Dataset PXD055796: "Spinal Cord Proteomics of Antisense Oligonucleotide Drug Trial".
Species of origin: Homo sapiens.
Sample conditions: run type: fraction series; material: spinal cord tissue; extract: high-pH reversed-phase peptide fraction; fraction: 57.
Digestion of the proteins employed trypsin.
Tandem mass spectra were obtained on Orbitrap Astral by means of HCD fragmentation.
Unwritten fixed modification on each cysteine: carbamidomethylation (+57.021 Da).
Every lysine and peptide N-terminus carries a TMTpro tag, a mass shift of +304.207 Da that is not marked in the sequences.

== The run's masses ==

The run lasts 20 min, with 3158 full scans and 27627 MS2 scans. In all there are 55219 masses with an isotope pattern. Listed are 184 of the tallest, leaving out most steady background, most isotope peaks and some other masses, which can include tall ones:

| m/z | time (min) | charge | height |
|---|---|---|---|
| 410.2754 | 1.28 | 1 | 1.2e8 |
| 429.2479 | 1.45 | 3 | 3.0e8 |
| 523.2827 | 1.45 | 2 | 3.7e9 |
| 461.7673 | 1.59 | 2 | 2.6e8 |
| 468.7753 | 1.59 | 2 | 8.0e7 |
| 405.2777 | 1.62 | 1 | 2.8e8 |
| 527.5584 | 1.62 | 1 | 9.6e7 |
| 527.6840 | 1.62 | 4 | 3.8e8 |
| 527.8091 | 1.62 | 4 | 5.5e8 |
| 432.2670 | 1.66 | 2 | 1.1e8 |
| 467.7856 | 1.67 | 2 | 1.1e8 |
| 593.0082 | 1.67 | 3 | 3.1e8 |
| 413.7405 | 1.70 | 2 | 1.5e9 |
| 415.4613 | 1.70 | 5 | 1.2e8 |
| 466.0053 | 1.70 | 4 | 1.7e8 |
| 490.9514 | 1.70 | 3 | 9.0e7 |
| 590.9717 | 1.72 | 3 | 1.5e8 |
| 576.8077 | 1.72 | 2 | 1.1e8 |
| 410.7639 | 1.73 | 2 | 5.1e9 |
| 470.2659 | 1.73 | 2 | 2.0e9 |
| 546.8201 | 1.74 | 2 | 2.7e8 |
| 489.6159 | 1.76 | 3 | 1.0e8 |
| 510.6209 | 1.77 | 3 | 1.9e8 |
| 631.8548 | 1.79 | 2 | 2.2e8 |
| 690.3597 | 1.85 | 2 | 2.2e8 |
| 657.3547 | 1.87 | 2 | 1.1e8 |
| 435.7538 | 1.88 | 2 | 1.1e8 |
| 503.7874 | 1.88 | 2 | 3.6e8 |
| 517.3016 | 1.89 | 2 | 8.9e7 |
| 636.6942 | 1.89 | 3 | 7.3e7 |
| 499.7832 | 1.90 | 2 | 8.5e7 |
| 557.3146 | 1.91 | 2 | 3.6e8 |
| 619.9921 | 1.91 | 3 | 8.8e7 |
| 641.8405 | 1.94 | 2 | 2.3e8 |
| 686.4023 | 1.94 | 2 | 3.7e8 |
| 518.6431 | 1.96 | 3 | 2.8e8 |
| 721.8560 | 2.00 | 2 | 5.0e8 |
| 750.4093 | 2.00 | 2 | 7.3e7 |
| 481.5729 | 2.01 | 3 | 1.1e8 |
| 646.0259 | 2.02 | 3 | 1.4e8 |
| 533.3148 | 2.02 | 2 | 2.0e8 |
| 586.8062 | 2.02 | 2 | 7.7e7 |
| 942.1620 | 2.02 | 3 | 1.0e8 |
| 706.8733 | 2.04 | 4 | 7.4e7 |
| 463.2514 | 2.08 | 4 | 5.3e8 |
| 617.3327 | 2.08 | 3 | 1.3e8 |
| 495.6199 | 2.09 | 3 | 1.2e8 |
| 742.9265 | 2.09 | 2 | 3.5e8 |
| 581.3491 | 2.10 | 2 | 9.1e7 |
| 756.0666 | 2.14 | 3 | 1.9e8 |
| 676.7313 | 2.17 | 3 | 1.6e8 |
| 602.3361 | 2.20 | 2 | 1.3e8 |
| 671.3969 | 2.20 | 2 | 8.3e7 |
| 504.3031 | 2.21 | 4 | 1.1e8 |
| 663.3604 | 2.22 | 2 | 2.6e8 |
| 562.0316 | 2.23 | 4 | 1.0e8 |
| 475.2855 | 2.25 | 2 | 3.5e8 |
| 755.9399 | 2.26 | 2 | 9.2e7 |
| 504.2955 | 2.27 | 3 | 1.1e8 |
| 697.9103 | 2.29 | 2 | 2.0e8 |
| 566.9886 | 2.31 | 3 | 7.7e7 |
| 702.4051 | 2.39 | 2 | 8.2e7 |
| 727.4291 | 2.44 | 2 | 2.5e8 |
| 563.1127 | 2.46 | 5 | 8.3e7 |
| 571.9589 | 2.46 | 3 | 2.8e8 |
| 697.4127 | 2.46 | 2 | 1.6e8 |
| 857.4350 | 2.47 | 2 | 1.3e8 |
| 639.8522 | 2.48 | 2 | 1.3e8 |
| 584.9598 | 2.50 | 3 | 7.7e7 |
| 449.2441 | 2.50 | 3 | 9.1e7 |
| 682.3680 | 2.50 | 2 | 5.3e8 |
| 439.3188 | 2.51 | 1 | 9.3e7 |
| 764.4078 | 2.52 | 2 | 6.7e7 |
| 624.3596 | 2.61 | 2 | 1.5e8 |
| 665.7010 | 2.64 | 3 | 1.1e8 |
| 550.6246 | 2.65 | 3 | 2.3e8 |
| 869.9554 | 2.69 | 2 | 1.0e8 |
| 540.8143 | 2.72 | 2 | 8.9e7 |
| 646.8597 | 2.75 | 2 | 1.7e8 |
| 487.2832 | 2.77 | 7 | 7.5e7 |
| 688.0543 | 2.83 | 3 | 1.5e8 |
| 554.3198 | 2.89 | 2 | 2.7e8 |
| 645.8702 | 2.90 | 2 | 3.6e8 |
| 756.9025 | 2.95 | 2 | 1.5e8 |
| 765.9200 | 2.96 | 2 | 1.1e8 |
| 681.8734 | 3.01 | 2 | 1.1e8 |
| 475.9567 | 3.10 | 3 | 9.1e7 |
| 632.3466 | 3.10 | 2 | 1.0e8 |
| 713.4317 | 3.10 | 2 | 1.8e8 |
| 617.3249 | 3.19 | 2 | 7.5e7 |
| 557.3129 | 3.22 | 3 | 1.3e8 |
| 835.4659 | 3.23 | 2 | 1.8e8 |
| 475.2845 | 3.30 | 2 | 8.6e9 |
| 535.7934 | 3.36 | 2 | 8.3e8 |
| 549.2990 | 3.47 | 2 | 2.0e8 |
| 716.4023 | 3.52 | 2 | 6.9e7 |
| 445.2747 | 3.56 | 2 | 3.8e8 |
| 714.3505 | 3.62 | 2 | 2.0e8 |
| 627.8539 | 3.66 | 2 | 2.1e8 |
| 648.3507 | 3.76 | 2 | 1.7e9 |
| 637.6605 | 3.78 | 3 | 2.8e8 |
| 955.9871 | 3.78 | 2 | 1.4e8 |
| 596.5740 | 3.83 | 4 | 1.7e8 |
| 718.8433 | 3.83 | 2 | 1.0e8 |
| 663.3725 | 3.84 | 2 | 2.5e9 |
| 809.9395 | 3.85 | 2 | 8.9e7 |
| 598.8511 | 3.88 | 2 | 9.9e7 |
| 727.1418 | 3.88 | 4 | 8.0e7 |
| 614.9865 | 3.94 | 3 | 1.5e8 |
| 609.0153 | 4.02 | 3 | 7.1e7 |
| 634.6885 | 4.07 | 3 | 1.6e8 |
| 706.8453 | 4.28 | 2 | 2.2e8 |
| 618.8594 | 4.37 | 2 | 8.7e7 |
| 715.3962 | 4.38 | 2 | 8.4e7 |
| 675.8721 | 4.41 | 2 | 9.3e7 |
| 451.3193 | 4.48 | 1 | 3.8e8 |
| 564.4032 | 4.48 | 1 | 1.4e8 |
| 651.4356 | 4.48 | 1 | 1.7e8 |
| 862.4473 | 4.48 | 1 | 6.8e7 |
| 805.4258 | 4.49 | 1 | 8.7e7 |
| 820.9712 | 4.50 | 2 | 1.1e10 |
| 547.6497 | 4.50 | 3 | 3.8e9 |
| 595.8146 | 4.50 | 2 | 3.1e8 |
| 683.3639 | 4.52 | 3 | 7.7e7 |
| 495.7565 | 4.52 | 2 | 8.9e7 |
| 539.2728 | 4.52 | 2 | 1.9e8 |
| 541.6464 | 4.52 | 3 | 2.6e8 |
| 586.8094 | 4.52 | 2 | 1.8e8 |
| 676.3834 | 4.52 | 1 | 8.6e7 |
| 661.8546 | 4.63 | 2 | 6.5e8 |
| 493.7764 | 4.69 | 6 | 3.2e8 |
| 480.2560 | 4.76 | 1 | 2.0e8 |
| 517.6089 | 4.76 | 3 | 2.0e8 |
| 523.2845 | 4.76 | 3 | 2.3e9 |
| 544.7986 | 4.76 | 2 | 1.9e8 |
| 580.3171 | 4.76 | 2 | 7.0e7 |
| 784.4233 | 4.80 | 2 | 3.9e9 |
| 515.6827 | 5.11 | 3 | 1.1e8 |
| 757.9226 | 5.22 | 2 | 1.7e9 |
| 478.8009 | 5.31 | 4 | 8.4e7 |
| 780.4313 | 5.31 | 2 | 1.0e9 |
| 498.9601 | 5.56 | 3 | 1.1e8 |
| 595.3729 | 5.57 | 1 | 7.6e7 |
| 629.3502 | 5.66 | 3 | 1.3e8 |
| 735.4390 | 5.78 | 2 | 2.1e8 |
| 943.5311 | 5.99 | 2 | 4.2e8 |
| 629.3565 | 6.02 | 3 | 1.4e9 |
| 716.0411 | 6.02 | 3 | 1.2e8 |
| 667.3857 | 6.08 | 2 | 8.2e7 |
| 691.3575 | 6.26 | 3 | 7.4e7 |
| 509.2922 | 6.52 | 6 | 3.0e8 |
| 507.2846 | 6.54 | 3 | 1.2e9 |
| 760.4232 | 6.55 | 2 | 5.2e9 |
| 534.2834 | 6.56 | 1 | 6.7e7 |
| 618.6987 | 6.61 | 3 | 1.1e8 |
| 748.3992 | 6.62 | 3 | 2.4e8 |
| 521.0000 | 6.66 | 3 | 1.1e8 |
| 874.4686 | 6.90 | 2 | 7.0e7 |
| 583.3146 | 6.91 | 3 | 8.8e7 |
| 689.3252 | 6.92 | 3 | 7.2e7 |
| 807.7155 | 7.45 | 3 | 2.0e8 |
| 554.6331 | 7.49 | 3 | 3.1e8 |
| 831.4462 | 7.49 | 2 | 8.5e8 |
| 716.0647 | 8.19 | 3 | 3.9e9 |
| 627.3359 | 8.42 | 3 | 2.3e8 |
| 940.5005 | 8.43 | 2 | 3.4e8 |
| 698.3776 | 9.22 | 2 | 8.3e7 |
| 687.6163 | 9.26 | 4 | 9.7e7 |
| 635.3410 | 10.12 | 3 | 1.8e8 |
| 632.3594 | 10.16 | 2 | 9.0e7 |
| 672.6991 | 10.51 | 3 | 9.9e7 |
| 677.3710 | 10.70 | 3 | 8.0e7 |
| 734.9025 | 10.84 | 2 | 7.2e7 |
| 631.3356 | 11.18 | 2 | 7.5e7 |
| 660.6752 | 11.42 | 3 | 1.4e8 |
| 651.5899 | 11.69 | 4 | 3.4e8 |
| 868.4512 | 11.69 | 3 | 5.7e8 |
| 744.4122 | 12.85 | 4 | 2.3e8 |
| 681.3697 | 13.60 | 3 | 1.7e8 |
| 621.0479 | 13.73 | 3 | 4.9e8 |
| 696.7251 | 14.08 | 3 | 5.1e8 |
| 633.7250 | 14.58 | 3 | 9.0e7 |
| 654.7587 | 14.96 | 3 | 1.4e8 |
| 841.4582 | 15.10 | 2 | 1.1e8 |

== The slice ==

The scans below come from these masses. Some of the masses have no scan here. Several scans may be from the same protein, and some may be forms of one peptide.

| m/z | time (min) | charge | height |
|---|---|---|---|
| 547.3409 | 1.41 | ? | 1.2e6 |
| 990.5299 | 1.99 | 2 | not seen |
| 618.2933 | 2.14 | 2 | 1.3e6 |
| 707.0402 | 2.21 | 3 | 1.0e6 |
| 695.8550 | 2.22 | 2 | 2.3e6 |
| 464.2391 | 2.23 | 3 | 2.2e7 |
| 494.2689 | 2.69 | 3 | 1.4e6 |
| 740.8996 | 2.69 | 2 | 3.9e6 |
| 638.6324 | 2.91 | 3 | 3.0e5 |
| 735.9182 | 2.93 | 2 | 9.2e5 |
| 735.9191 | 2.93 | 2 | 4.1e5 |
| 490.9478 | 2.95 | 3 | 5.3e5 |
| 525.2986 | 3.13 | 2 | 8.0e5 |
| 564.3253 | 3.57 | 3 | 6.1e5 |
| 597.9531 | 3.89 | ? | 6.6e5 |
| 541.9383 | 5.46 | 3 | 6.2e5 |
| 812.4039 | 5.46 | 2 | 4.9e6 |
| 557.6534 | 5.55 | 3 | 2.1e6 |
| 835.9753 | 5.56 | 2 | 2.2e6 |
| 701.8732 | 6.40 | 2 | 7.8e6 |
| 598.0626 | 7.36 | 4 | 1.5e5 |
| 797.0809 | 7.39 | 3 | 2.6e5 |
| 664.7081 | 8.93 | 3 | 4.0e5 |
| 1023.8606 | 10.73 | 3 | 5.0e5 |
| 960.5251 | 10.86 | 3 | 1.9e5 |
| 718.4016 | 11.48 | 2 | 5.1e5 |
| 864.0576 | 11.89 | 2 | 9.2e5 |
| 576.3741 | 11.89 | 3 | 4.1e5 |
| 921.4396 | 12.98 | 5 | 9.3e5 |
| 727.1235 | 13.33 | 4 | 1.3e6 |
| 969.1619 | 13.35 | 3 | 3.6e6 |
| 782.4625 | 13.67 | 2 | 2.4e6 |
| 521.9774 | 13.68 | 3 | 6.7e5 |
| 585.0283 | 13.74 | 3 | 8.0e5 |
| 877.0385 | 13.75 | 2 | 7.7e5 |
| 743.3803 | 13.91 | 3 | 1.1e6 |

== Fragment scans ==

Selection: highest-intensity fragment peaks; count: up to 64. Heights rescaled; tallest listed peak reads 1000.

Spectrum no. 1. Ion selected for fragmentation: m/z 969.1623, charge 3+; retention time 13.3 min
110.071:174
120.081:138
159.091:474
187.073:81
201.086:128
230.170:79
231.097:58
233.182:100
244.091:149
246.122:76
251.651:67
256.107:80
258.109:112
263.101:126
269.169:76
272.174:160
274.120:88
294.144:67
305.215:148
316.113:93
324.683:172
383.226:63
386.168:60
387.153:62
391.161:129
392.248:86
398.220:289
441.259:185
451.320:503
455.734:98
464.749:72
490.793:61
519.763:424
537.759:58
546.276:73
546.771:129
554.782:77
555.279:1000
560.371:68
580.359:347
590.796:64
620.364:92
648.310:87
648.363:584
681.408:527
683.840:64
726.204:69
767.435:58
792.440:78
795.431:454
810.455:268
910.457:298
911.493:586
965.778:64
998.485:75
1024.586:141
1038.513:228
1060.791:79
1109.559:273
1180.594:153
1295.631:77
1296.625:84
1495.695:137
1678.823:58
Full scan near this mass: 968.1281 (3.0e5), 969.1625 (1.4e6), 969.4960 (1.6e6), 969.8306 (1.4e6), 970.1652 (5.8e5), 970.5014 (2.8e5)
Annotated peaks: 120.081 (immonium F) | 159.091 (immonium W) | 187.073 (int. AD) | 201.086 (int. AE) | 231.097 (int. TE) | 244.091 (int. DQ) | 246.122 (int. SW-CO) | 256.107 (int. SW-H2O) | 258.109 (int. AAD) | 263.101 (int. FD) | 274.120 (int. SW) | 305.215 (tag ion) | 316.113 (int. DAE) | 386.168 (int. DQAA) | 387.153 (int. ADAE) | 391.161 (int. QFD) | 392.248 (b1) | 451.320 (y1) | 580.359 (y2) | 620.364 (a3) | 648.363 (b3) | 681.408 (y3) | 767.435 (a4) | 792.440 (y4-H2O) | 795.431 (b4) | 810.455 (y4) | 910.457 (b5) | 911.493 (y5) | 1024.586 (y6) | 1038.513 (b6) | 1109.559 (b7) | 1180.594 (b8) | 1295.631 (b9) | 1296.625 (b9+i) | 1495.695 (b11)
Match: SQQFDQAADAELSWITETEK
Conf.: 99%
Close rivals: none found
From: Dystonin (DST, Q03001)

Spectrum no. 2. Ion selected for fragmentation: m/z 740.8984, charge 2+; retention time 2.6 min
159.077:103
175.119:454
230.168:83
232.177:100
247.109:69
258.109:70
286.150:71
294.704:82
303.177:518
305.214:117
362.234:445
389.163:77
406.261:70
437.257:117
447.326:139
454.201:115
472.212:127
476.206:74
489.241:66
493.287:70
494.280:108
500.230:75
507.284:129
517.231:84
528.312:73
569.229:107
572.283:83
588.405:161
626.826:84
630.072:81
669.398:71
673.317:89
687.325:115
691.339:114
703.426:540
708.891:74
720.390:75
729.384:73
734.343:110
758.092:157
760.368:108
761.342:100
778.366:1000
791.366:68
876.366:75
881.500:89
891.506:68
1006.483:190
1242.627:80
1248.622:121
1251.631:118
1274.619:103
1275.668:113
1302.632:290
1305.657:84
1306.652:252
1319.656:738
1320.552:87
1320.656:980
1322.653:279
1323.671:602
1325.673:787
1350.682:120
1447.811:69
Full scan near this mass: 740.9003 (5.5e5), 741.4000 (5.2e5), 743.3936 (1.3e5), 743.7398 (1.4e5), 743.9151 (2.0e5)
Annotated peaks: 175.119 (y1) | 286.150 (y2-NH3) | 303.177 (y2) | 305.214 (tag ion) | 362.234 (b1) | 389.163 (int. TTGE) | 447.326 (a2) | 472.212 (y4-NH3) | 489.241 (y4) | 572.283 (y5-H2O) | 588.405 (b3) | 673.317 (y6-H2O) | 691.339 (y6) | 703.426 (b4) | 760.368 (y7-H2O) | 761.342 (y7-NH3) | 778.366 (y7) | 876.366 (y8-NH3) | 891.506 (b6) | 1006.483 (y9)
Match: GIIDSTTGEQR
Conf.: 99%
Close rivals: none found
From: Plasma membrane calcium-transporting ATPase 3 (ATP2B3, Q16720)

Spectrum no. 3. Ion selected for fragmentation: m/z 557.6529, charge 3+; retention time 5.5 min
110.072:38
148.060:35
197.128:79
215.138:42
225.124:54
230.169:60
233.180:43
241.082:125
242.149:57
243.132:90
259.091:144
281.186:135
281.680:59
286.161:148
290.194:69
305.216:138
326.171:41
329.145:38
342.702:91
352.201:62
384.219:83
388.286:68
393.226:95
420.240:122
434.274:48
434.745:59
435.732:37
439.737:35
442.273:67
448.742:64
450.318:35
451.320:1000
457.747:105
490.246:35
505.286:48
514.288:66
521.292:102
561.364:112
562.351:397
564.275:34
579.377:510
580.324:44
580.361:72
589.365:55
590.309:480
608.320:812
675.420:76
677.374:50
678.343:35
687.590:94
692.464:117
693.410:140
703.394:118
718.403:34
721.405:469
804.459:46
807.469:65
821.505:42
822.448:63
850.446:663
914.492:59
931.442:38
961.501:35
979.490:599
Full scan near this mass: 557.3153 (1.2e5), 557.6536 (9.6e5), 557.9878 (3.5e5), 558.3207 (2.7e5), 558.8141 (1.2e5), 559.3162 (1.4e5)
Annotated peaks: 215.138 (int. LE-CO) | 225.124 (int. LE-H2O) | 241.082 (int. EE-H2O) | 242.149 (int. LQ) | 243.132 (int. LE) | 259.091 (int. EE) | 281.680 (y2-NH3^2) | 290.194 (y2^2) | 305.216 (tag ion) | 420.240 (b1) | 451.320 (y1) | 521.292 (b2) | 561.364 (y2-H2O) | 562.351 (y2-NH3) | 579.377 (y2) | 580.324 (a3) | 590.309 (b3-H2O) | 608.320 (b3) | 692.464 (y3) | 693.410 (a4) | 703.394 (b4-H2O) | 721.405 (b4) | 821.505 (y4) | 822.448 (a5) | 850.446 (b5) | 979.490 (b6)
Match: DTSLEELQK
Conf.: 99%
Close rivals: none found
From: Stathmin-3 (STMN3, Q9NZ72)

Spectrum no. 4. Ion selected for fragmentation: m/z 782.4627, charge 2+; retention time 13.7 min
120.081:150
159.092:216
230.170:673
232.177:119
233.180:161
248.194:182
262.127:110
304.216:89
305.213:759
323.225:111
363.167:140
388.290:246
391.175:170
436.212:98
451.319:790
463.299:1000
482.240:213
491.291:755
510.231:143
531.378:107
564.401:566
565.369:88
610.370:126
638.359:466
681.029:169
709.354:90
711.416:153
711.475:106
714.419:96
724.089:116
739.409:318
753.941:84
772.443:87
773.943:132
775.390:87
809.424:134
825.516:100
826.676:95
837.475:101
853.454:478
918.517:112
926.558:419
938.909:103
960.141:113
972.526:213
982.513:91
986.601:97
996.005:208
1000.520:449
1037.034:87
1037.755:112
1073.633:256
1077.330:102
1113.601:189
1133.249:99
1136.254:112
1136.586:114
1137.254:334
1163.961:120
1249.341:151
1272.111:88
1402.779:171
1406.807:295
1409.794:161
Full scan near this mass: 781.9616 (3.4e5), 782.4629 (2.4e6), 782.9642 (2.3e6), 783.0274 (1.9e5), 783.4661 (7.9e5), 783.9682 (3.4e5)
Annotated peaks: 120.081 (immonium F) | 159.092 (immonium W) | 305.213 (tag ion) | 363.167 (int. FTN) | 451.319 (y1) | 463.299 (a1) | 491.291 (b1) | 510.231 (int. FTNF) | 564.401 (y2) | 610.370 (a2) | 638.359 (b2) | 711.416 (a3) | 711.475 (y3) | 739.409 (b3) | 773.943 (prec-NH3^2) | 825.516 (y4) | 853.454 (b4) | 926.558 (y5) | 972.526 (a5) | 982.513 (b5-H2O) | 1000.520 (b5) | 1073.633 (y6) | 1113.601 (b6)
Match: WFTNFLK
Conf.: 99%
Close rivals: none found
From: Mitochondrial amidoxime reducing component 2 (MTARC2, Q969Z3)

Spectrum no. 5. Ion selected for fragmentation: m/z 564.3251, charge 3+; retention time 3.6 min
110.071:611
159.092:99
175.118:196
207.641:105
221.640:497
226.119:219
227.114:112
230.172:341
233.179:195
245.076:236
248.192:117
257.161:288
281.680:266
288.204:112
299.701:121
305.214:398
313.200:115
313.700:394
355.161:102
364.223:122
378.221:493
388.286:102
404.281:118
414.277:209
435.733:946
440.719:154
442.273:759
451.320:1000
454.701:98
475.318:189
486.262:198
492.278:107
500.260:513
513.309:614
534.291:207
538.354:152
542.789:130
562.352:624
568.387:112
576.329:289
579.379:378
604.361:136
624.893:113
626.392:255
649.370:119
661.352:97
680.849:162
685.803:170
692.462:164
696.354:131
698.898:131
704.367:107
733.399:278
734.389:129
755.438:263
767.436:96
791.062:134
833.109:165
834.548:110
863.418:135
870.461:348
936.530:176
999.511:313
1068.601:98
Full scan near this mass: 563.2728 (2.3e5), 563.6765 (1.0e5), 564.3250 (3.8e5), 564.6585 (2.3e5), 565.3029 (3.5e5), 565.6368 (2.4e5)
Annotated peaks: 110.071 (immonium H) | 221.640 (b1^2) | 245.076 (int. ED) | 257.161 (b2^2) | 281.680 (y2-NH3^2) | 305.214 (tag ion) | 313.700 (b3^2) | 378.221 (b4^2) | 414.277 (a1) | 435.733 (b5^2) | 442.273 (b1) | 451.320 (y1) | 500.260 (b6^2) | 513.309 (b2) | 562.352 (y2-NH3) | 579.379 (y2) | 626.392 (b3) | 692.462 (y3) | 755.438 (b4) | 870.461 (b5) | 936.530 (y5) | 999.511 (b6)
Match: HALEDELQK
Conf.: 99%
Close rivals: none found
From: Dystonin (DST, Q03001)

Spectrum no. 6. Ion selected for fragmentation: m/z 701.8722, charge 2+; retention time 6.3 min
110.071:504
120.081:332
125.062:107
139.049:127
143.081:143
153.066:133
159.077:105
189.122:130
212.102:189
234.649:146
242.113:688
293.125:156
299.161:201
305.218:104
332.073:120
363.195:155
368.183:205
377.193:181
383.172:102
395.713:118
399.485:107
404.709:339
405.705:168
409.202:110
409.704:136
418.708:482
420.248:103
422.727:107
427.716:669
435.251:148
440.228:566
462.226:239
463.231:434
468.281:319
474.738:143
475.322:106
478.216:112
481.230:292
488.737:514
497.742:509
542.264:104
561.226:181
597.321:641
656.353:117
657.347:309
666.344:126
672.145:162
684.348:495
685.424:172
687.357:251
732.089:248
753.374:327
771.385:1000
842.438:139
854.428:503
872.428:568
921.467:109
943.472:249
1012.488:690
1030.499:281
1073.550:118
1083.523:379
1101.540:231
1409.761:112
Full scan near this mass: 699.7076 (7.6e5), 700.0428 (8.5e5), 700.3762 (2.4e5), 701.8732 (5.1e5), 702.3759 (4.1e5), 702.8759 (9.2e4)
Annotated peaks: 189.122 (y2) | 468.281 (b1) | 597.321 (b2) | 656.353 (a3) | 666.344 (b3-H2O) | 684.348 (b3) | 753.374 (b4-H2O) | 771.385 (b4) | 854.428 (b5-H2O) | 872.428 (b5) | 943.472 (b6) | 1012.488 (b7-H2O) | 1030.499 (b7) | 1073.550 (a8) | 1083.523 (b8-H2O) | 1101.540 (b8)
Match: YESSTASALVA
Conf.: 99%
Close rivals: none found
From: Small ribosomal subunit protein uS15 (RPS13, P62277)

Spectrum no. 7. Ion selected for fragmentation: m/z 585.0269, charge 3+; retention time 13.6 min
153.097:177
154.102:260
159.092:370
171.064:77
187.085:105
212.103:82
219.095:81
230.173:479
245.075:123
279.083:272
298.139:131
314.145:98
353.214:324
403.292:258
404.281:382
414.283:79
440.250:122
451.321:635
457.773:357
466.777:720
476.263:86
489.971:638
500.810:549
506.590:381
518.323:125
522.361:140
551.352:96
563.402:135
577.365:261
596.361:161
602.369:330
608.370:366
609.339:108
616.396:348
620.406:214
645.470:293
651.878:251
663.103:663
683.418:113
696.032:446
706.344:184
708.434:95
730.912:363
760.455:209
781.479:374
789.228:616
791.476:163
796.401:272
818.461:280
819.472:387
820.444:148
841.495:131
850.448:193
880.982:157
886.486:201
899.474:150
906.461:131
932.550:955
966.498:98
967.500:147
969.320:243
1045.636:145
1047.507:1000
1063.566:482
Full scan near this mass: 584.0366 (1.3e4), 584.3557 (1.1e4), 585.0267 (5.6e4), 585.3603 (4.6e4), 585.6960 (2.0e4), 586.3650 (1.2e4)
Annotated peaks: 159.092 (immonium W) | 404.281 (b1) | 451.321 (y1) | 522.361 (y2) | 551.352 (b2) | 608.370 (b3) | 708.434 (y3) | 791.476 (a5) | 819.472 (b5) | 932.550 (b6) | 1045.636 (b7)
Match: VFGPNLLWAK
Conf.: 99%
Close rivals: none found
From: Rho GTPase-activating protein 1 (ARHGAP1, Q07960)

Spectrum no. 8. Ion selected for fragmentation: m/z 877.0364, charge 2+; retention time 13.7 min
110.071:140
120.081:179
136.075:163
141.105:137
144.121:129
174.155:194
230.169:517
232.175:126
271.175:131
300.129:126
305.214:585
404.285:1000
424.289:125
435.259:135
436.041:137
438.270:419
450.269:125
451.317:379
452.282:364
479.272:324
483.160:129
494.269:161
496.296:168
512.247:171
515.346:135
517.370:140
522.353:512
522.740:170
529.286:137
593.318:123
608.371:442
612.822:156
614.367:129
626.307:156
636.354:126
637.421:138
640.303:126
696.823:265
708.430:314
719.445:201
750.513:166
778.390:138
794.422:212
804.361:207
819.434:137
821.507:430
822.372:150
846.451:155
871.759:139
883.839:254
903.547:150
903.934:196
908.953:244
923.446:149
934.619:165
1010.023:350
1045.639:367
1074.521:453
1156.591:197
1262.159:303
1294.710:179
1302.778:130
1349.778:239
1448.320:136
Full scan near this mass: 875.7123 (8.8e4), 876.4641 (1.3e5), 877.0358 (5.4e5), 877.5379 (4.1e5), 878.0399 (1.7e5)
Same neutral mass as scan 7, at another charge and at about the same time. Shared peaks include that scan's b1, b3, b7, y1, y2 and y3.
Annotated peaks: 120.081 (immonium F) | 305.214 (tag ion) | 404.285 (b1) | 438.270 (int. PNLL) | 451.317 (y1) | 522.353 (y2) | 608.371 (b3) | 708.430 (y3) | 821.507 (y4) | 934.619 (y5) | 1045.639 (b7) | 1302.778 (b9) | 1349.778 (y9)
Match: VFGPNLLWAK
Conf.: 99%
Close rivals: none found
From: Rho GTPase-activating protein 1 (ARHGAP1, Q07960)

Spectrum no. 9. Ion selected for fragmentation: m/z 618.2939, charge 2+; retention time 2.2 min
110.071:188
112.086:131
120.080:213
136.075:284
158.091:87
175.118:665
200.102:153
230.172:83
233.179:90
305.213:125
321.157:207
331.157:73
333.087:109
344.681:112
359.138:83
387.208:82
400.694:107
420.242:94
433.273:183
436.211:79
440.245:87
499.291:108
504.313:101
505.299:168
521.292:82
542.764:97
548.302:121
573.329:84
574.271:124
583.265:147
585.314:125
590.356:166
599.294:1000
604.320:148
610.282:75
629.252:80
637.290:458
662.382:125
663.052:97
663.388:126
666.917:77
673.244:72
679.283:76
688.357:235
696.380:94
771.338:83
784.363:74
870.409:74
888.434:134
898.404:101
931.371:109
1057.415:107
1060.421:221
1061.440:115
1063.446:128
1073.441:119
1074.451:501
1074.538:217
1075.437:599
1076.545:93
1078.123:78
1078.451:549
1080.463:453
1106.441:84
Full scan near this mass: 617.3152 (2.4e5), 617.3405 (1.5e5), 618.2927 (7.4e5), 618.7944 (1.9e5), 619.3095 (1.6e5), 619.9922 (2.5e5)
Annotated peaks: 112.086 (immonium R-NH3) | 120.080 (immonium F) | 136.075 (immonium Y) | 158.091 (y1-NH3) | 175.118 (y1) | 305.213 (tag ion) | 321.157 (y2-NH3) | 599.294 (y4) | 637.290 (b3) | 771.338 (y6) | 784.363 (b4) | 870.409 (a5) | 898.404 (b5)
Match: CGDFNYR
Conf.: 95%
Close rivals: none found
From: Synaptojanin-1 (SYNJ1, O43426) (or a close relative)

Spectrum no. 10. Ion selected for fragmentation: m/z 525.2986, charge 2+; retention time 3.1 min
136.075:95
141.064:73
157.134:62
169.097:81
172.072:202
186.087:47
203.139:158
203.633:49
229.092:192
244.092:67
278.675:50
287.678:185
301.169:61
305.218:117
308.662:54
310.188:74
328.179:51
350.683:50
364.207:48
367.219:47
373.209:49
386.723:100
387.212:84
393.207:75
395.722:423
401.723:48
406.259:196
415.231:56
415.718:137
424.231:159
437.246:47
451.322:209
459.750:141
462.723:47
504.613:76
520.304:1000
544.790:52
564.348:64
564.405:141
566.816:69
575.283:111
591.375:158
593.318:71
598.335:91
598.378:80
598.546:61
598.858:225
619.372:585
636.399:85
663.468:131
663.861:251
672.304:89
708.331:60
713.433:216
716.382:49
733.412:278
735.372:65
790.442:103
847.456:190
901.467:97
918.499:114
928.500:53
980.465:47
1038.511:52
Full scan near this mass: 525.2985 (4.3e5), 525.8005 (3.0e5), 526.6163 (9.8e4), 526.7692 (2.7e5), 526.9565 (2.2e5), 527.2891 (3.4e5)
Annotated peaks: 186.087 (int. GGA) | 203.139 (y2) | 229.092 (int. NGG) | 406.259 (b1) | 520.304 (b2) | 591.375 (a3) | 619.372 (b3) | 716.382 (b4-NH3) | 733.412 (b4) | 790.442 (b5) | 847.456 (b6) | 901.467 (b7-NH3) | 918.499 (b7)
Match: TNVNGGAI
Conf.: 99%
Close rivals: none found
From: 3-ketoacyl-CoA thiolase, mitochondrial (ACAA2, P42765)

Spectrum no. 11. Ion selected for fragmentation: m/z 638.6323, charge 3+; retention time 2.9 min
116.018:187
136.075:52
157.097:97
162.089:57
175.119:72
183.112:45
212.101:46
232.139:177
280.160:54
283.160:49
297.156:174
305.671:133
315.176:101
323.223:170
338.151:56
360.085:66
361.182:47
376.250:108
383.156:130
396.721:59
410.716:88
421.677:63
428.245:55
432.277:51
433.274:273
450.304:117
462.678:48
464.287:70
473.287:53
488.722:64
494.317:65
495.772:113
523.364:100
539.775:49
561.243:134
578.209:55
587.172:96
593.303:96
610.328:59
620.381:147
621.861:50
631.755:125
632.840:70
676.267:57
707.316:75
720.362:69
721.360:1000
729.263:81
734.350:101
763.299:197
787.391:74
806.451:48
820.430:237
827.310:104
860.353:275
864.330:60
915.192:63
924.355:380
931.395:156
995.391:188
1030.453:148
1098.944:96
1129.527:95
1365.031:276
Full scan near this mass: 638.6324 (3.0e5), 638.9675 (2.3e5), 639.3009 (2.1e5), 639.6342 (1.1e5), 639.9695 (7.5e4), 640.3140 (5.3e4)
Annotated peaks: 175.119 (y1) | 232.139 (y2) | 376.250 (b1) | 433.274 (b2) | 462.678 (y8^2) | 561.243 (y5-CH4SO) | 593.303 (b3) | 676.267 (y6-CH4SO) | 721.360 (b4) | 763.299 (y7-CH4SO) | 820.430 (b5) | 827.310 (y7) | 860.353 (y8-CH4SO) | 924.355 (y8) | 931.395 (y9-CH4SO) | 995.391 (y9) | 1129.527 (y11-CH4SO)
Match: AGCQVVAPSDMM(ox)DGR
Conf.: 50%
Close rivals: AGCQVVAPSDM(ox)MDGR 45%
The fragments leave the site open.
From: Delta-aminolevulinic acid dehydratase (ALAD, P13716)

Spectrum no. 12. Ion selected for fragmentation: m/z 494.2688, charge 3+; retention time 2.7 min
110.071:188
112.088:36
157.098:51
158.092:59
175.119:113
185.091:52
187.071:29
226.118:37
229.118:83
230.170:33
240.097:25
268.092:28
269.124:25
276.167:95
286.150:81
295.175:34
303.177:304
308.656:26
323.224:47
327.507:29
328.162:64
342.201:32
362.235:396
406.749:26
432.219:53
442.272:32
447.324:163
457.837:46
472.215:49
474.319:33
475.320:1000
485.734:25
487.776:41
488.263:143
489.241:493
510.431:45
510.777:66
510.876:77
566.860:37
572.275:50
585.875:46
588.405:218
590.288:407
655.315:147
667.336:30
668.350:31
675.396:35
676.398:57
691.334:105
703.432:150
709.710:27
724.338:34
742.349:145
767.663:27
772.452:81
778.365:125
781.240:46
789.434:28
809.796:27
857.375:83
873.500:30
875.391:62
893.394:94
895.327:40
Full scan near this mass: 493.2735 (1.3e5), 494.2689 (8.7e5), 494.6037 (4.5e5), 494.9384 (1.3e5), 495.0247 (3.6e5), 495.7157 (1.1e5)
The same neutral mass as scan 2, in a different charge state and at about the same time. The peaks in common include that scan's b1, b3, b4, y1, y2, y4, y6 and y7.
Annotated peaks: 112.088 (immonium R-NH3) | 158.092 (y1-NH3) | 175.119 (y1) | 187.071 (int. GE) | 229.118 (int. ID) | 286.150 (y2-NH3) | 303.177 (y2) | 342.201 (int. IID) | 362.235 (b1) | 432.219 (y3) | 447.324 (a2) | 472.215 (y4-NH3) | 475.320 (b2) | 488.263 (prec-H2O^3) | 489.241 (y4) | 572.275 (y5-H2O) | 588.405 (b3) | 590.288 (y5) | 691.334 (y6) | 703.432 (b4) | 772.452 (b5-H2O) | 778.365 (y7) | 873.500 (b6-H2O) | 875.391 (y8-H2O) | 893.394 (y8)
Match: GIIDSTTGEQR
Conf.: 99%
Close rivals: none found
From: Plasma membrane calcium-transporting ATPase 3 (ATP2B3, Q16720)

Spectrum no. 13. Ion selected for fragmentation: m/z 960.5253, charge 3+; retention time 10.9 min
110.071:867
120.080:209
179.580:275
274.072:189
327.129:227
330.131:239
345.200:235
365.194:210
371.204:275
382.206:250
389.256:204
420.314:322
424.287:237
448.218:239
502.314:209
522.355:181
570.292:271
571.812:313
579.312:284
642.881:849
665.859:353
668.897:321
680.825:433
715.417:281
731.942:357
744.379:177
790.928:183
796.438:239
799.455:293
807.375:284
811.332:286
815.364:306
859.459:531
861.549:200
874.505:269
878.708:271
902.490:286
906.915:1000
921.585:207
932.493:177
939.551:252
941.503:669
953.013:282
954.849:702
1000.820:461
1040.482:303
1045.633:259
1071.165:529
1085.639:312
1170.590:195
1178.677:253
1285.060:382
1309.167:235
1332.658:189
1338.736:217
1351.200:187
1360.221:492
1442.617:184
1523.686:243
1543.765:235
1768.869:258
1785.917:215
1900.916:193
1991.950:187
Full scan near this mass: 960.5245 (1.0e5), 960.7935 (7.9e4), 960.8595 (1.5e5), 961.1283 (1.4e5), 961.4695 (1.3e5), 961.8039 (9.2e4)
Annotated peaks: 371.204 (y3-NH3) | 668.897 (b6^2) | 953.013 (b11-NH3^2) | 954.849 (prec-NH3^3) | 1543.765 (y13) | 1768.869 (y15-NH3) | 1785.917 (y15) | 1900.916 (y16)
Match: EKIDLENTLEQEQEALVNR
Conf.: 60%
Close rivals: none found
From: Coiled-coil domain-containing protein 6 (CCDC6, Q16204), if the peptide is right

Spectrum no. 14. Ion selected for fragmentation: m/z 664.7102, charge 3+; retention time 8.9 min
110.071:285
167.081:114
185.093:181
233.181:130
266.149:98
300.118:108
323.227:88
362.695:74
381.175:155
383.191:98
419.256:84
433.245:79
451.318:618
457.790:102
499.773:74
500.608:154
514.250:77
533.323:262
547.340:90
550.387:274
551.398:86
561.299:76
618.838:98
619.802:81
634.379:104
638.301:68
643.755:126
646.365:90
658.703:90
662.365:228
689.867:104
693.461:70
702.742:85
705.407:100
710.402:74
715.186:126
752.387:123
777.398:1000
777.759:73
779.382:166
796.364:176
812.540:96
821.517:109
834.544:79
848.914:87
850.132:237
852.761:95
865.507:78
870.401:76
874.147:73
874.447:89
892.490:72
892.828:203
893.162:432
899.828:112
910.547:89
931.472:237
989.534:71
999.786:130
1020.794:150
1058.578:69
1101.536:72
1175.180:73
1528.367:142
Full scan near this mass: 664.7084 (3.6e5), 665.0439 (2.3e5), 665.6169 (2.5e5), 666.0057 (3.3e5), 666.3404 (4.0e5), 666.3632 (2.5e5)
Annotated peaks: 300.118 (int. DPS) | 383.191 (int. DPGI) | 451.318 (y1) | 533.323 (b2) | 550.387 (y2) | 634.379 (a3) | 658.703 (prec-H2O^3) | 662.365 (b3) | 777.398 (b4) | 874.447 (b5) | 931.472 (b6)
Match: DLEDPGIDPSVVK
Conf.: 99%
Close rivals: none found
From: Dystonin (DST, Q03001)

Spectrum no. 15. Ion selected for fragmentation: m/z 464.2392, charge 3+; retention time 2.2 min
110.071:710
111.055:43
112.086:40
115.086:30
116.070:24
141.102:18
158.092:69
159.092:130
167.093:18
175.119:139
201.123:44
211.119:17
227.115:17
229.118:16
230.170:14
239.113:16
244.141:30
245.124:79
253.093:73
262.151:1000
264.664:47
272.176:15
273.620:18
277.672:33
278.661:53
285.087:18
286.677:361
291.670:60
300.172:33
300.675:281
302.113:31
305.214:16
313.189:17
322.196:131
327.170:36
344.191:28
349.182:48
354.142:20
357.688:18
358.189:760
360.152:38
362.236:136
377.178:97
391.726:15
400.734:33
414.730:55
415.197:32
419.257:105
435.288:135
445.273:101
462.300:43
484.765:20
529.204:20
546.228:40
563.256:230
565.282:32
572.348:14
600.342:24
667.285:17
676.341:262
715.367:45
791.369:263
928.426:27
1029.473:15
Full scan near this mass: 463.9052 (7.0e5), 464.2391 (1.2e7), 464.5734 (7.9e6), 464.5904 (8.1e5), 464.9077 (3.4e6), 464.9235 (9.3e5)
Annotated peaks: 110.071 (immonium H) | 112.086 (immonium R-NH3) | 158.092 (y1-NH3) | 159.092 (immonium W) | 175.119 (y1) | 201.123 (int. DL-CO) | 211.119 (int. TH-CO) | 229.118 (int. DL) | 239.113 (int. TH) | 244.141 (y2-H2O) | 245.124 (y2-NH3) | 253.093 (int. HD) | 262.151 (y2) | 272.176 (int. LW-CO) | 273.620 (y4-NH3^2) | 291.670 (b3-H2O^2) | 300.172 (int. LW) | 300.675 (b3^2) | 302.113 (int. WD) | 305.214 (tag ion) | 349.182 (b4-H2O^2) | 354.142 (int. THD) | 358.189 (b4^2) | 360.152 (y3-NH3) | 362.236 (b1) | 377.178 (y3) | 414.730 (b5^2) | 415.197 (int. DLW) | 435.288 (a2) | 445.273 (b2-H2O) | 546.228 (y4-NH3) | 563.256 (y4) | 565.282 (b7^2) | 572.348 (a3) | 600.342 (b3) | 676.341 (y5) | 715.367 (b4) | 791.369 (y6) | 928.426 (y7) | 1029.473 (y8)
Match: GTHDLWDSR
Conf.: 99%
Close rivals: none found
From: 1,4-alpha-glucan-branching enzyme (GBE1, Q04446)

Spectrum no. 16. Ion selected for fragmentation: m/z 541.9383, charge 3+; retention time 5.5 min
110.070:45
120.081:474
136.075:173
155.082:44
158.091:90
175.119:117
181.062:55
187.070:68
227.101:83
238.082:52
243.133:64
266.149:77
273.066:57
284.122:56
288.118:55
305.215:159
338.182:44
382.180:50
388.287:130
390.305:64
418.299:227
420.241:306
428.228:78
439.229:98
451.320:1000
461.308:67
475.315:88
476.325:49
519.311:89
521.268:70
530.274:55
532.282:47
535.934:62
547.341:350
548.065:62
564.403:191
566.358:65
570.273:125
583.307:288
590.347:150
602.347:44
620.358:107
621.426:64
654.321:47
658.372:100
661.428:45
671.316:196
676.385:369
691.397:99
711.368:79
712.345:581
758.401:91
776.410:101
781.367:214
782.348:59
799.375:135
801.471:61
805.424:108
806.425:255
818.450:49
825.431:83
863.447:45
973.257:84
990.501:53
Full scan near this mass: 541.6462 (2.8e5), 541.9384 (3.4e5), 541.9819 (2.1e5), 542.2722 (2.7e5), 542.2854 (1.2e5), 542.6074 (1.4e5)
Annotated peaks: 136.075 (immonium Y) | 158.091 (y1-NH3) | 175.119 (y1) | 305.215 (tag ion) | 338.182 (y2) | 420.241 (b1) | 439.229 (y3) | 535.934 (prec-H2O^3) | 570.273 (y4) | 583.307 (b2) | 671.316 (y5) | 712.345 (b3) | 781.367 (y6-H2O) | 782.348 (y6-NH3) | 799.375 (y6) | 825.431 (b4)
Match: DYELQTMTYR
Conf.: 99%
Close rivals: none found
From: Dystonin (DST, Q03001)

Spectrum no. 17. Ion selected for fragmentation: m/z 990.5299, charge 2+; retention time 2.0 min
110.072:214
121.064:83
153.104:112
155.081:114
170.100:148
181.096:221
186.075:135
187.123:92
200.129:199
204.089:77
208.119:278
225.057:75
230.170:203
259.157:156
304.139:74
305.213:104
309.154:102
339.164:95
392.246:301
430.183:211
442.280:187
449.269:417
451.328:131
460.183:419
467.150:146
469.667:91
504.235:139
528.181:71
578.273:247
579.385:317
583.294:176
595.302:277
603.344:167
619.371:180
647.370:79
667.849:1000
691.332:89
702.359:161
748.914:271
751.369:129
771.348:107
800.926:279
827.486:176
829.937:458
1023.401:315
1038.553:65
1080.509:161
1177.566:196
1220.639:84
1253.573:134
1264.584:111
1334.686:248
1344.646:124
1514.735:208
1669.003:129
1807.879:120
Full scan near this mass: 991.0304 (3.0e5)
Annotated peaks: 392.246 (b1) | 449.269 (b2) | 451.328 (y1) | 579.385 (y2) | 647.370 (b4) | 1038.553 (y6)
Match: SGPTPPTSENEQK
Conf.: 90%
Close rivals: none found
From: FYN-binding protein 1 (FYB1, O15117)

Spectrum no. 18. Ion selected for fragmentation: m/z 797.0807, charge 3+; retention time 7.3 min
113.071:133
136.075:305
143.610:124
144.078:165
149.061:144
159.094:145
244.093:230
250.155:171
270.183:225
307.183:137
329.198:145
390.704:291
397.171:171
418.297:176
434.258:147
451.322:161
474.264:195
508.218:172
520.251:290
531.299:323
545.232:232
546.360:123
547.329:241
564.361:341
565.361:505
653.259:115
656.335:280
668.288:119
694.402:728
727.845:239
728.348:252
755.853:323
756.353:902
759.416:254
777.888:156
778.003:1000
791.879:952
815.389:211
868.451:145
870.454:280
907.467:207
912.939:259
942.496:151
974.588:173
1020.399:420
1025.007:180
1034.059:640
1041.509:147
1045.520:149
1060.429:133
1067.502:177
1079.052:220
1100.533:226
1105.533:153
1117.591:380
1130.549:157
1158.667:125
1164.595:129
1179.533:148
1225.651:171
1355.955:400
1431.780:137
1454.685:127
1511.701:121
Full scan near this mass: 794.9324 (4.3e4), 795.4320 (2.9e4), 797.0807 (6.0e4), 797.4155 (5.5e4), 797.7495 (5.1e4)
Annotated peaks: 159.094 (immonium W) | 244.093 (int. DGA) | 434.258 (b1) | 451.322 (y1) | 565.361 (y2) | 694.402 (y3) | 727.845 (b9^2) | 728.348 (b9^2+i) | 756.353 (b10^2) | 791.879 (b11^2) | 912.939 (b13^2) | 1454.685 (b9) | 1511.701 (b10)
Match: EREEAWSFDGALENK
Conf.: 99%
Close rivals: none found
From: Phosphatase and actin regulator 3 (PHACTR3, Q96KR7)

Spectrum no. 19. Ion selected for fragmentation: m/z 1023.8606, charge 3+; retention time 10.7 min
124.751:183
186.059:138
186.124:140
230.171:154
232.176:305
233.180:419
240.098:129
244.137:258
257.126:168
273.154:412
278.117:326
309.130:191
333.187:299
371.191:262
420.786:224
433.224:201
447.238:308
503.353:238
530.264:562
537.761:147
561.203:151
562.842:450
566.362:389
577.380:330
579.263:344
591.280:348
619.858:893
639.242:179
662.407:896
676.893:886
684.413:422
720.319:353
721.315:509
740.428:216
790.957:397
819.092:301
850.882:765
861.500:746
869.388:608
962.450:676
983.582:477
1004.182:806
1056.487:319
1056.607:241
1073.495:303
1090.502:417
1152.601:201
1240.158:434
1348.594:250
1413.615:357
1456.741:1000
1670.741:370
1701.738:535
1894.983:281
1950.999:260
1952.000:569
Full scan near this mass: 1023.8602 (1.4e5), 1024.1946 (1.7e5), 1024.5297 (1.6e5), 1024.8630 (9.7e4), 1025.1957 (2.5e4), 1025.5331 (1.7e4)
Annotated peaks: 333.187 (y3) | 371.191 (int. IQE) | 562.842 (b4^2) | 591.280 (y5) | 619.858 (b5^2) | 720.319 (y6) | 740.428 (b7^2) | 850.882 (y14-H2O^2) | 861.500 (b9^2) | 962.450 (y8) | 1090.502 (y9) | 1240.158 (b15^2) | 1348.594 (y11) | 1701.738 (y14-NH3)
Match: KMQQNIQELEEQLEEEESAR
Conf.: 90%
Close rivals: none found
From: Myosin-9 (MYH9, P35579)

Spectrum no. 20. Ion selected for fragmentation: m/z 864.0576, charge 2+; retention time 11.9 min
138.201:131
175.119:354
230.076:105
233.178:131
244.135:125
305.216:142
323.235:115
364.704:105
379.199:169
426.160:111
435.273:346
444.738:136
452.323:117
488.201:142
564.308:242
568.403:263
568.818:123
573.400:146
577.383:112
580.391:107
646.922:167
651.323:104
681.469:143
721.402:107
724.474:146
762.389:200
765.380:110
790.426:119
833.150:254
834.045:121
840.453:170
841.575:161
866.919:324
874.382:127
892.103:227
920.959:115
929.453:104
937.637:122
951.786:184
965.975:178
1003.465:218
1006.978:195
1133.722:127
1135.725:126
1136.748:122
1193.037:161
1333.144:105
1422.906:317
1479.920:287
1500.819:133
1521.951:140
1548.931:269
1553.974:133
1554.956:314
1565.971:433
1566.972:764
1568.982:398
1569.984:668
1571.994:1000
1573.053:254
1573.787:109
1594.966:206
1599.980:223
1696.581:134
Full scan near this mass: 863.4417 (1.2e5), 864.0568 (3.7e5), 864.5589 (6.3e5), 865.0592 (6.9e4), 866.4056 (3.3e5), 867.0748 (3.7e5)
Annotated peaks: 175.119 (y1) | 305.216 (tag ion) | 435.273 (y3) | 564.308 (y4) | 573.400 (b5-H2O^2) | 646.922 (b6^2) | 937.637 (b3)
Match: KVTILELFR
Conf.: 90%
Close rivals: none found
From: Solute carrier family 2, facilitated glucose transporter member 1 (SLC2A1, P11166)

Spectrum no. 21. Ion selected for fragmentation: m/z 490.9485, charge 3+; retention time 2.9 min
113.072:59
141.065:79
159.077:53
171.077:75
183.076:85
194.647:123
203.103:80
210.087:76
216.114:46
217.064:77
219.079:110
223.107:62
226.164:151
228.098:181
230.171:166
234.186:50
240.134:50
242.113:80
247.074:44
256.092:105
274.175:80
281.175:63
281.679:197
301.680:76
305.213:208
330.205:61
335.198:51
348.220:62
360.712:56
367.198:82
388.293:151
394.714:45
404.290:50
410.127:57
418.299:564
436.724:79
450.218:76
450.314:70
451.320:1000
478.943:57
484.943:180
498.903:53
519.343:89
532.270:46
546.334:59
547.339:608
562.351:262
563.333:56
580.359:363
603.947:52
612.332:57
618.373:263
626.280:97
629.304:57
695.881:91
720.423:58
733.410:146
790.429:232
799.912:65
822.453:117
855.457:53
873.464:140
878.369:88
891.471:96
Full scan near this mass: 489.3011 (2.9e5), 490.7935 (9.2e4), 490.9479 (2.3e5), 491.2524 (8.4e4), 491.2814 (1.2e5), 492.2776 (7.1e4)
Annotated peaks: 141.065 (int. GT-H2O) | 159.077 (int. GT) | 226.164 (y1^2) | 281.679 (y2-H2O^2) | 305.213 (tag ion) | 360.712 (y4-H2O^2) | 418.299 (b1) | 451.320 (y1) | 484.943 (prec-H2O^3) | 519.343 (a2) | 547.339 (b2) | 562.351 (y2-H2O) | 563.333 (y2-NH3) | 580.359 (y2) | 618.373 (b3) | 720.423 (y4-H2O) | 733.410 (b4) | 790.429 (b5) | 873.464 (b6-H2O) | 891.471 (b6)
Match: LEADGTEK
Conf.: 99%
Close rivals: none found
From: Exocyst complex component 2 (EXOC2, Q96KP1)

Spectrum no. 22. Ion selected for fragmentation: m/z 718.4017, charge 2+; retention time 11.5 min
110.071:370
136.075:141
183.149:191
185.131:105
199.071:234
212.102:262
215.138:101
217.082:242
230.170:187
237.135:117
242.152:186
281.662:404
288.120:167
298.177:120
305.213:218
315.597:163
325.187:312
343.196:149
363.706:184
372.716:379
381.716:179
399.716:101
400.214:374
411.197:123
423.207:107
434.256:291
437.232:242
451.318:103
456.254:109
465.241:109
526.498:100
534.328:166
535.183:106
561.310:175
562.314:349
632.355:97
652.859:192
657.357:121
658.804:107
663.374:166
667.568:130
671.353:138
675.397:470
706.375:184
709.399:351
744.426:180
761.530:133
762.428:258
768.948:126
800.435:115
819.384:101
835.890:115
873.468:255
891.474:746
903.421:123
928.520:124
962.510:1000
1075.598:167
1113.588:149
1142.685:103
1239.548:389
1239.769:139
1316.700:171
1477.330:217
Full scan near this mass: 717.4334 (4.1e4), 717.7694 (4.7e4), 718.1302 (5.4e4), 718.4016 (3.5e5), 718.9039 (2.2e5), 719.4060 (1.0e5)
Annotated peaks: 215.138 (y2-H2O) | 288.120 (int. SEA) | 305.213 (tag ion) | 343.196 (y3-H2O) | 434.256 (b1) | 562.314 (b2) | 675.397 (b3) | 709.399 (prec-H2O^2) | 744.426 (b4-H2O) | 762.428 (b4) | 873.468 (b5-H2O) | 891.474 (b5) | 962.510 (b6) | 1075.598 (b7)
Match: EQLSEALQTI
Conf.: 99%
Close rivals: none found
From: Dystonin (DST, Q03001)

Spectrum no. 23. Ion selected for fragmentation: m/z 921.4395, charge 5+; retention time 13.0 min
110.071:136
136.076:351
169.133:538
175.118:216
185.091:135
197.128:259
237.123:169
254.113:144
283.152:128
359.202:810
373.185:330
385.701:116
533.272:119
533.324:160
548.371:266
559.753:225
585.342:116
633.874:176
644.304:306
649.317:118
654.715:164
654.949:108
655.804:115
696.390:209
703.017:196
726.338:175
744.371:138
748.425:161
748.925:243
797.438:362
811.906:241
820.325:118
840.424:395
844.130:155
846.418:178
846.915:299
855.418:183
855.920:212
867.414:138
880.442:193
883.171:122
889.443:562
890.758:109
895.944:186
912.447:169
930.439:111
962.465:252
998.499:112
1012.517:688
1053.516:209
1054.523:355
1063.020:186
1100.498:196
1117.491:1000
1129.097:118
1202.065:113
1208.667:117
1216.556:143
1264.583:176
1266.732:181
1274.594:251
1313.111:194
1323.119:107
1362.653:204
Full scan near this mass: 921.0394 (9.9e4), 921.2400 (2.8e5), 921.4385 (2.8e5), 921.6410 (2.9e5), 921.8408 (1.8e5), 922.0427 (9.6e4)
Annotated peaks: none made
Match: none found

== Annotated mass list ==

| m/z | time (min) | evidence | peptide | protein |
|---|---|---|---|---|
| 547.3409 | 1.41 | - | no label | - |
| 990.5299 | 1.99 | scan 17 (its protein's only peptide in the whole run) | SGPTPPTSENEQK | FYB1 (rests on one peptide) |
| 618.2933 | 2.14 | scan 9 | CGDFNYR | SYNJ1 (or a close relative) |
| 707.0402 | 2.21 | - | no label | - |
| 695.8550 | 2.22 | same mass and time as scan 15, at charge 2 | GTHDLWDSR | GBE1 |
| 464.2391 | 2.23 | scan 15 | GTHDLWDSR | GBE1 |
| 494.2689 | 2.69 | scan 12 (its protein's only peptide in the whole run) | GIIDSTTGEQR | ATP2B3 (rests on one peptide) |
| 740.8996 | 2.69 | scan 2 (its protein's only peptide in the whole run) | GIIDSTTGEQR | ATP2B3 (rests on one peptide) |
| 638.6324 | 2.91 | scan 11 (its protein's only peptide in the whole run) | AGCQVVAPSDMM(ox)DGR (site uncertain) | ALAD (rests on one peptide) |
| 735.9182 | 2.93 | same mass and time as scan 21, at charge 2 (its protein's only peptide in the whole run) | LEADGTEK | EXOC2 (rests on one peptide) |
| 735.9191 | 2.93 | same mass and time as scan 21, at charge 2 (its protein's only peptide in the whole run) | LEADGTEK | EXOC2 (rests on one peptide) |
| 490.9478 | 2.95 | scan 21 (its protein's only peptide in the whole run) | LEADGTEK | EXOC2 (rests on one peptide) |
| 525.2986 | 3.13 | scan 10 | TNVNGGAI | ACAA2 |
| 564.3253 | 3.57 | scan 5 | HALEDELQK | DST |
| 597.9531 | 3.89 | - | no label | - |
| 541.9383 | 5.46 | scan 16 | DYELQTMTYR | DST |
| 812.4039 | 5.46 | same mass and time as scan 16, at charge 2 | DYELQTMTYR | DST |
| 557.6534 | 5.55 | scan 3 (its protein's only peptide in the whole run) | DTSLEELQK | STMN3 (rests on one peptide) |
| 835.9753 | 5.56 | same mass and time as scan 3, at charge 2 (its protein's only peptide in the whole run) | DTSLEELQK | STMN3 (rests on one peptide) |
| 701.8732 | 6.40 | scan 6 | YESSTASALVA | RPS13 |
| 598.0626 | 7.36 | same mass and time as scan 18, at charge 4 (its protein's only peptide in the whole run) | EREEAWSFDGALENK | PHACTR3 (rests on one peptide) |
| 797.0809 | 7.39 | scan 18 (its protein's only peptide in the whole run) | EREEAWSFDGALENK | PHACTR3 (rests on one peptide) |
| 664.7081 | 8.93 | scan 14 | DLEDPGIDPSVVK | DST |
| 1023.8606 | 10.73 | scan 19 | KMQQNIQELEEQLEEEESAR | MYH9 |
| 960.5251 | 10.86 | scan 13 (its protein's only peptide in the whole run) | EKIDLENTLEQEQEALVNR (uncertain) | CCDC6, if the peptide is right (rests on one peptide) |
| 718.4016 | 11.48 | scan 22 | EQLSEALQTI | DST |
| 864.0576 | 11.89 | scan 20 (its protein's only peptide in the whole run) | KVTILELFR | SLC2A1 (rests on one peptide) |
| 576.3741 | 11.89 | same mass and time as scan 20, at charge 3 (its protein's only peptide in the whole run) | KVTILELFR | SLC2A1 (rests on one peptide) |
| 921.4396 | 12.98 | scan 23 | no label | - |
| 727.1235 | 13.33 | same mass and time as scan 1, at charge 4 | SQQFDQAADAELSWITETEK | DST |
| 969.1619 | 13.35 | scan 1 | SQQFDQAADAELSWITETEK | DST |
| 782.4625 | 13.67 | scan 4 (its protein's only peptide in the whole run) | WFTNFLK | MTARC2 (rests on one peptide) |
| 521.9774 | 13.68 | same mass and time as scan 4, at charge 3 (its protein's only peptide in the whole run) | WFTNFLK | MTARC2 (rests on one peptide) |
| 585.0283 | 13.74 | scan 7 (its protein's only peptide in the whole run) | VFGPNLLWAK | ARHGAP1 (rests on one peptide) |
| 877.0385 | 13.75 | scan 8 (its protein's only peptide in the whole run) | VFGPNLLWAK | ARHGAP1 (rests on one peptide) |
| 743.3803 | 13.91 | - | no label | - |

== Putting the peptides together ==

- Scans 1, 5, 14, 16 and 22: 5 peptides of Dystonin (DST, Q03001). These scans cover residues 1230-1238, 1364-1373, 1486-1495, 5830-5849 and 6183-6195 of its 7570 residues.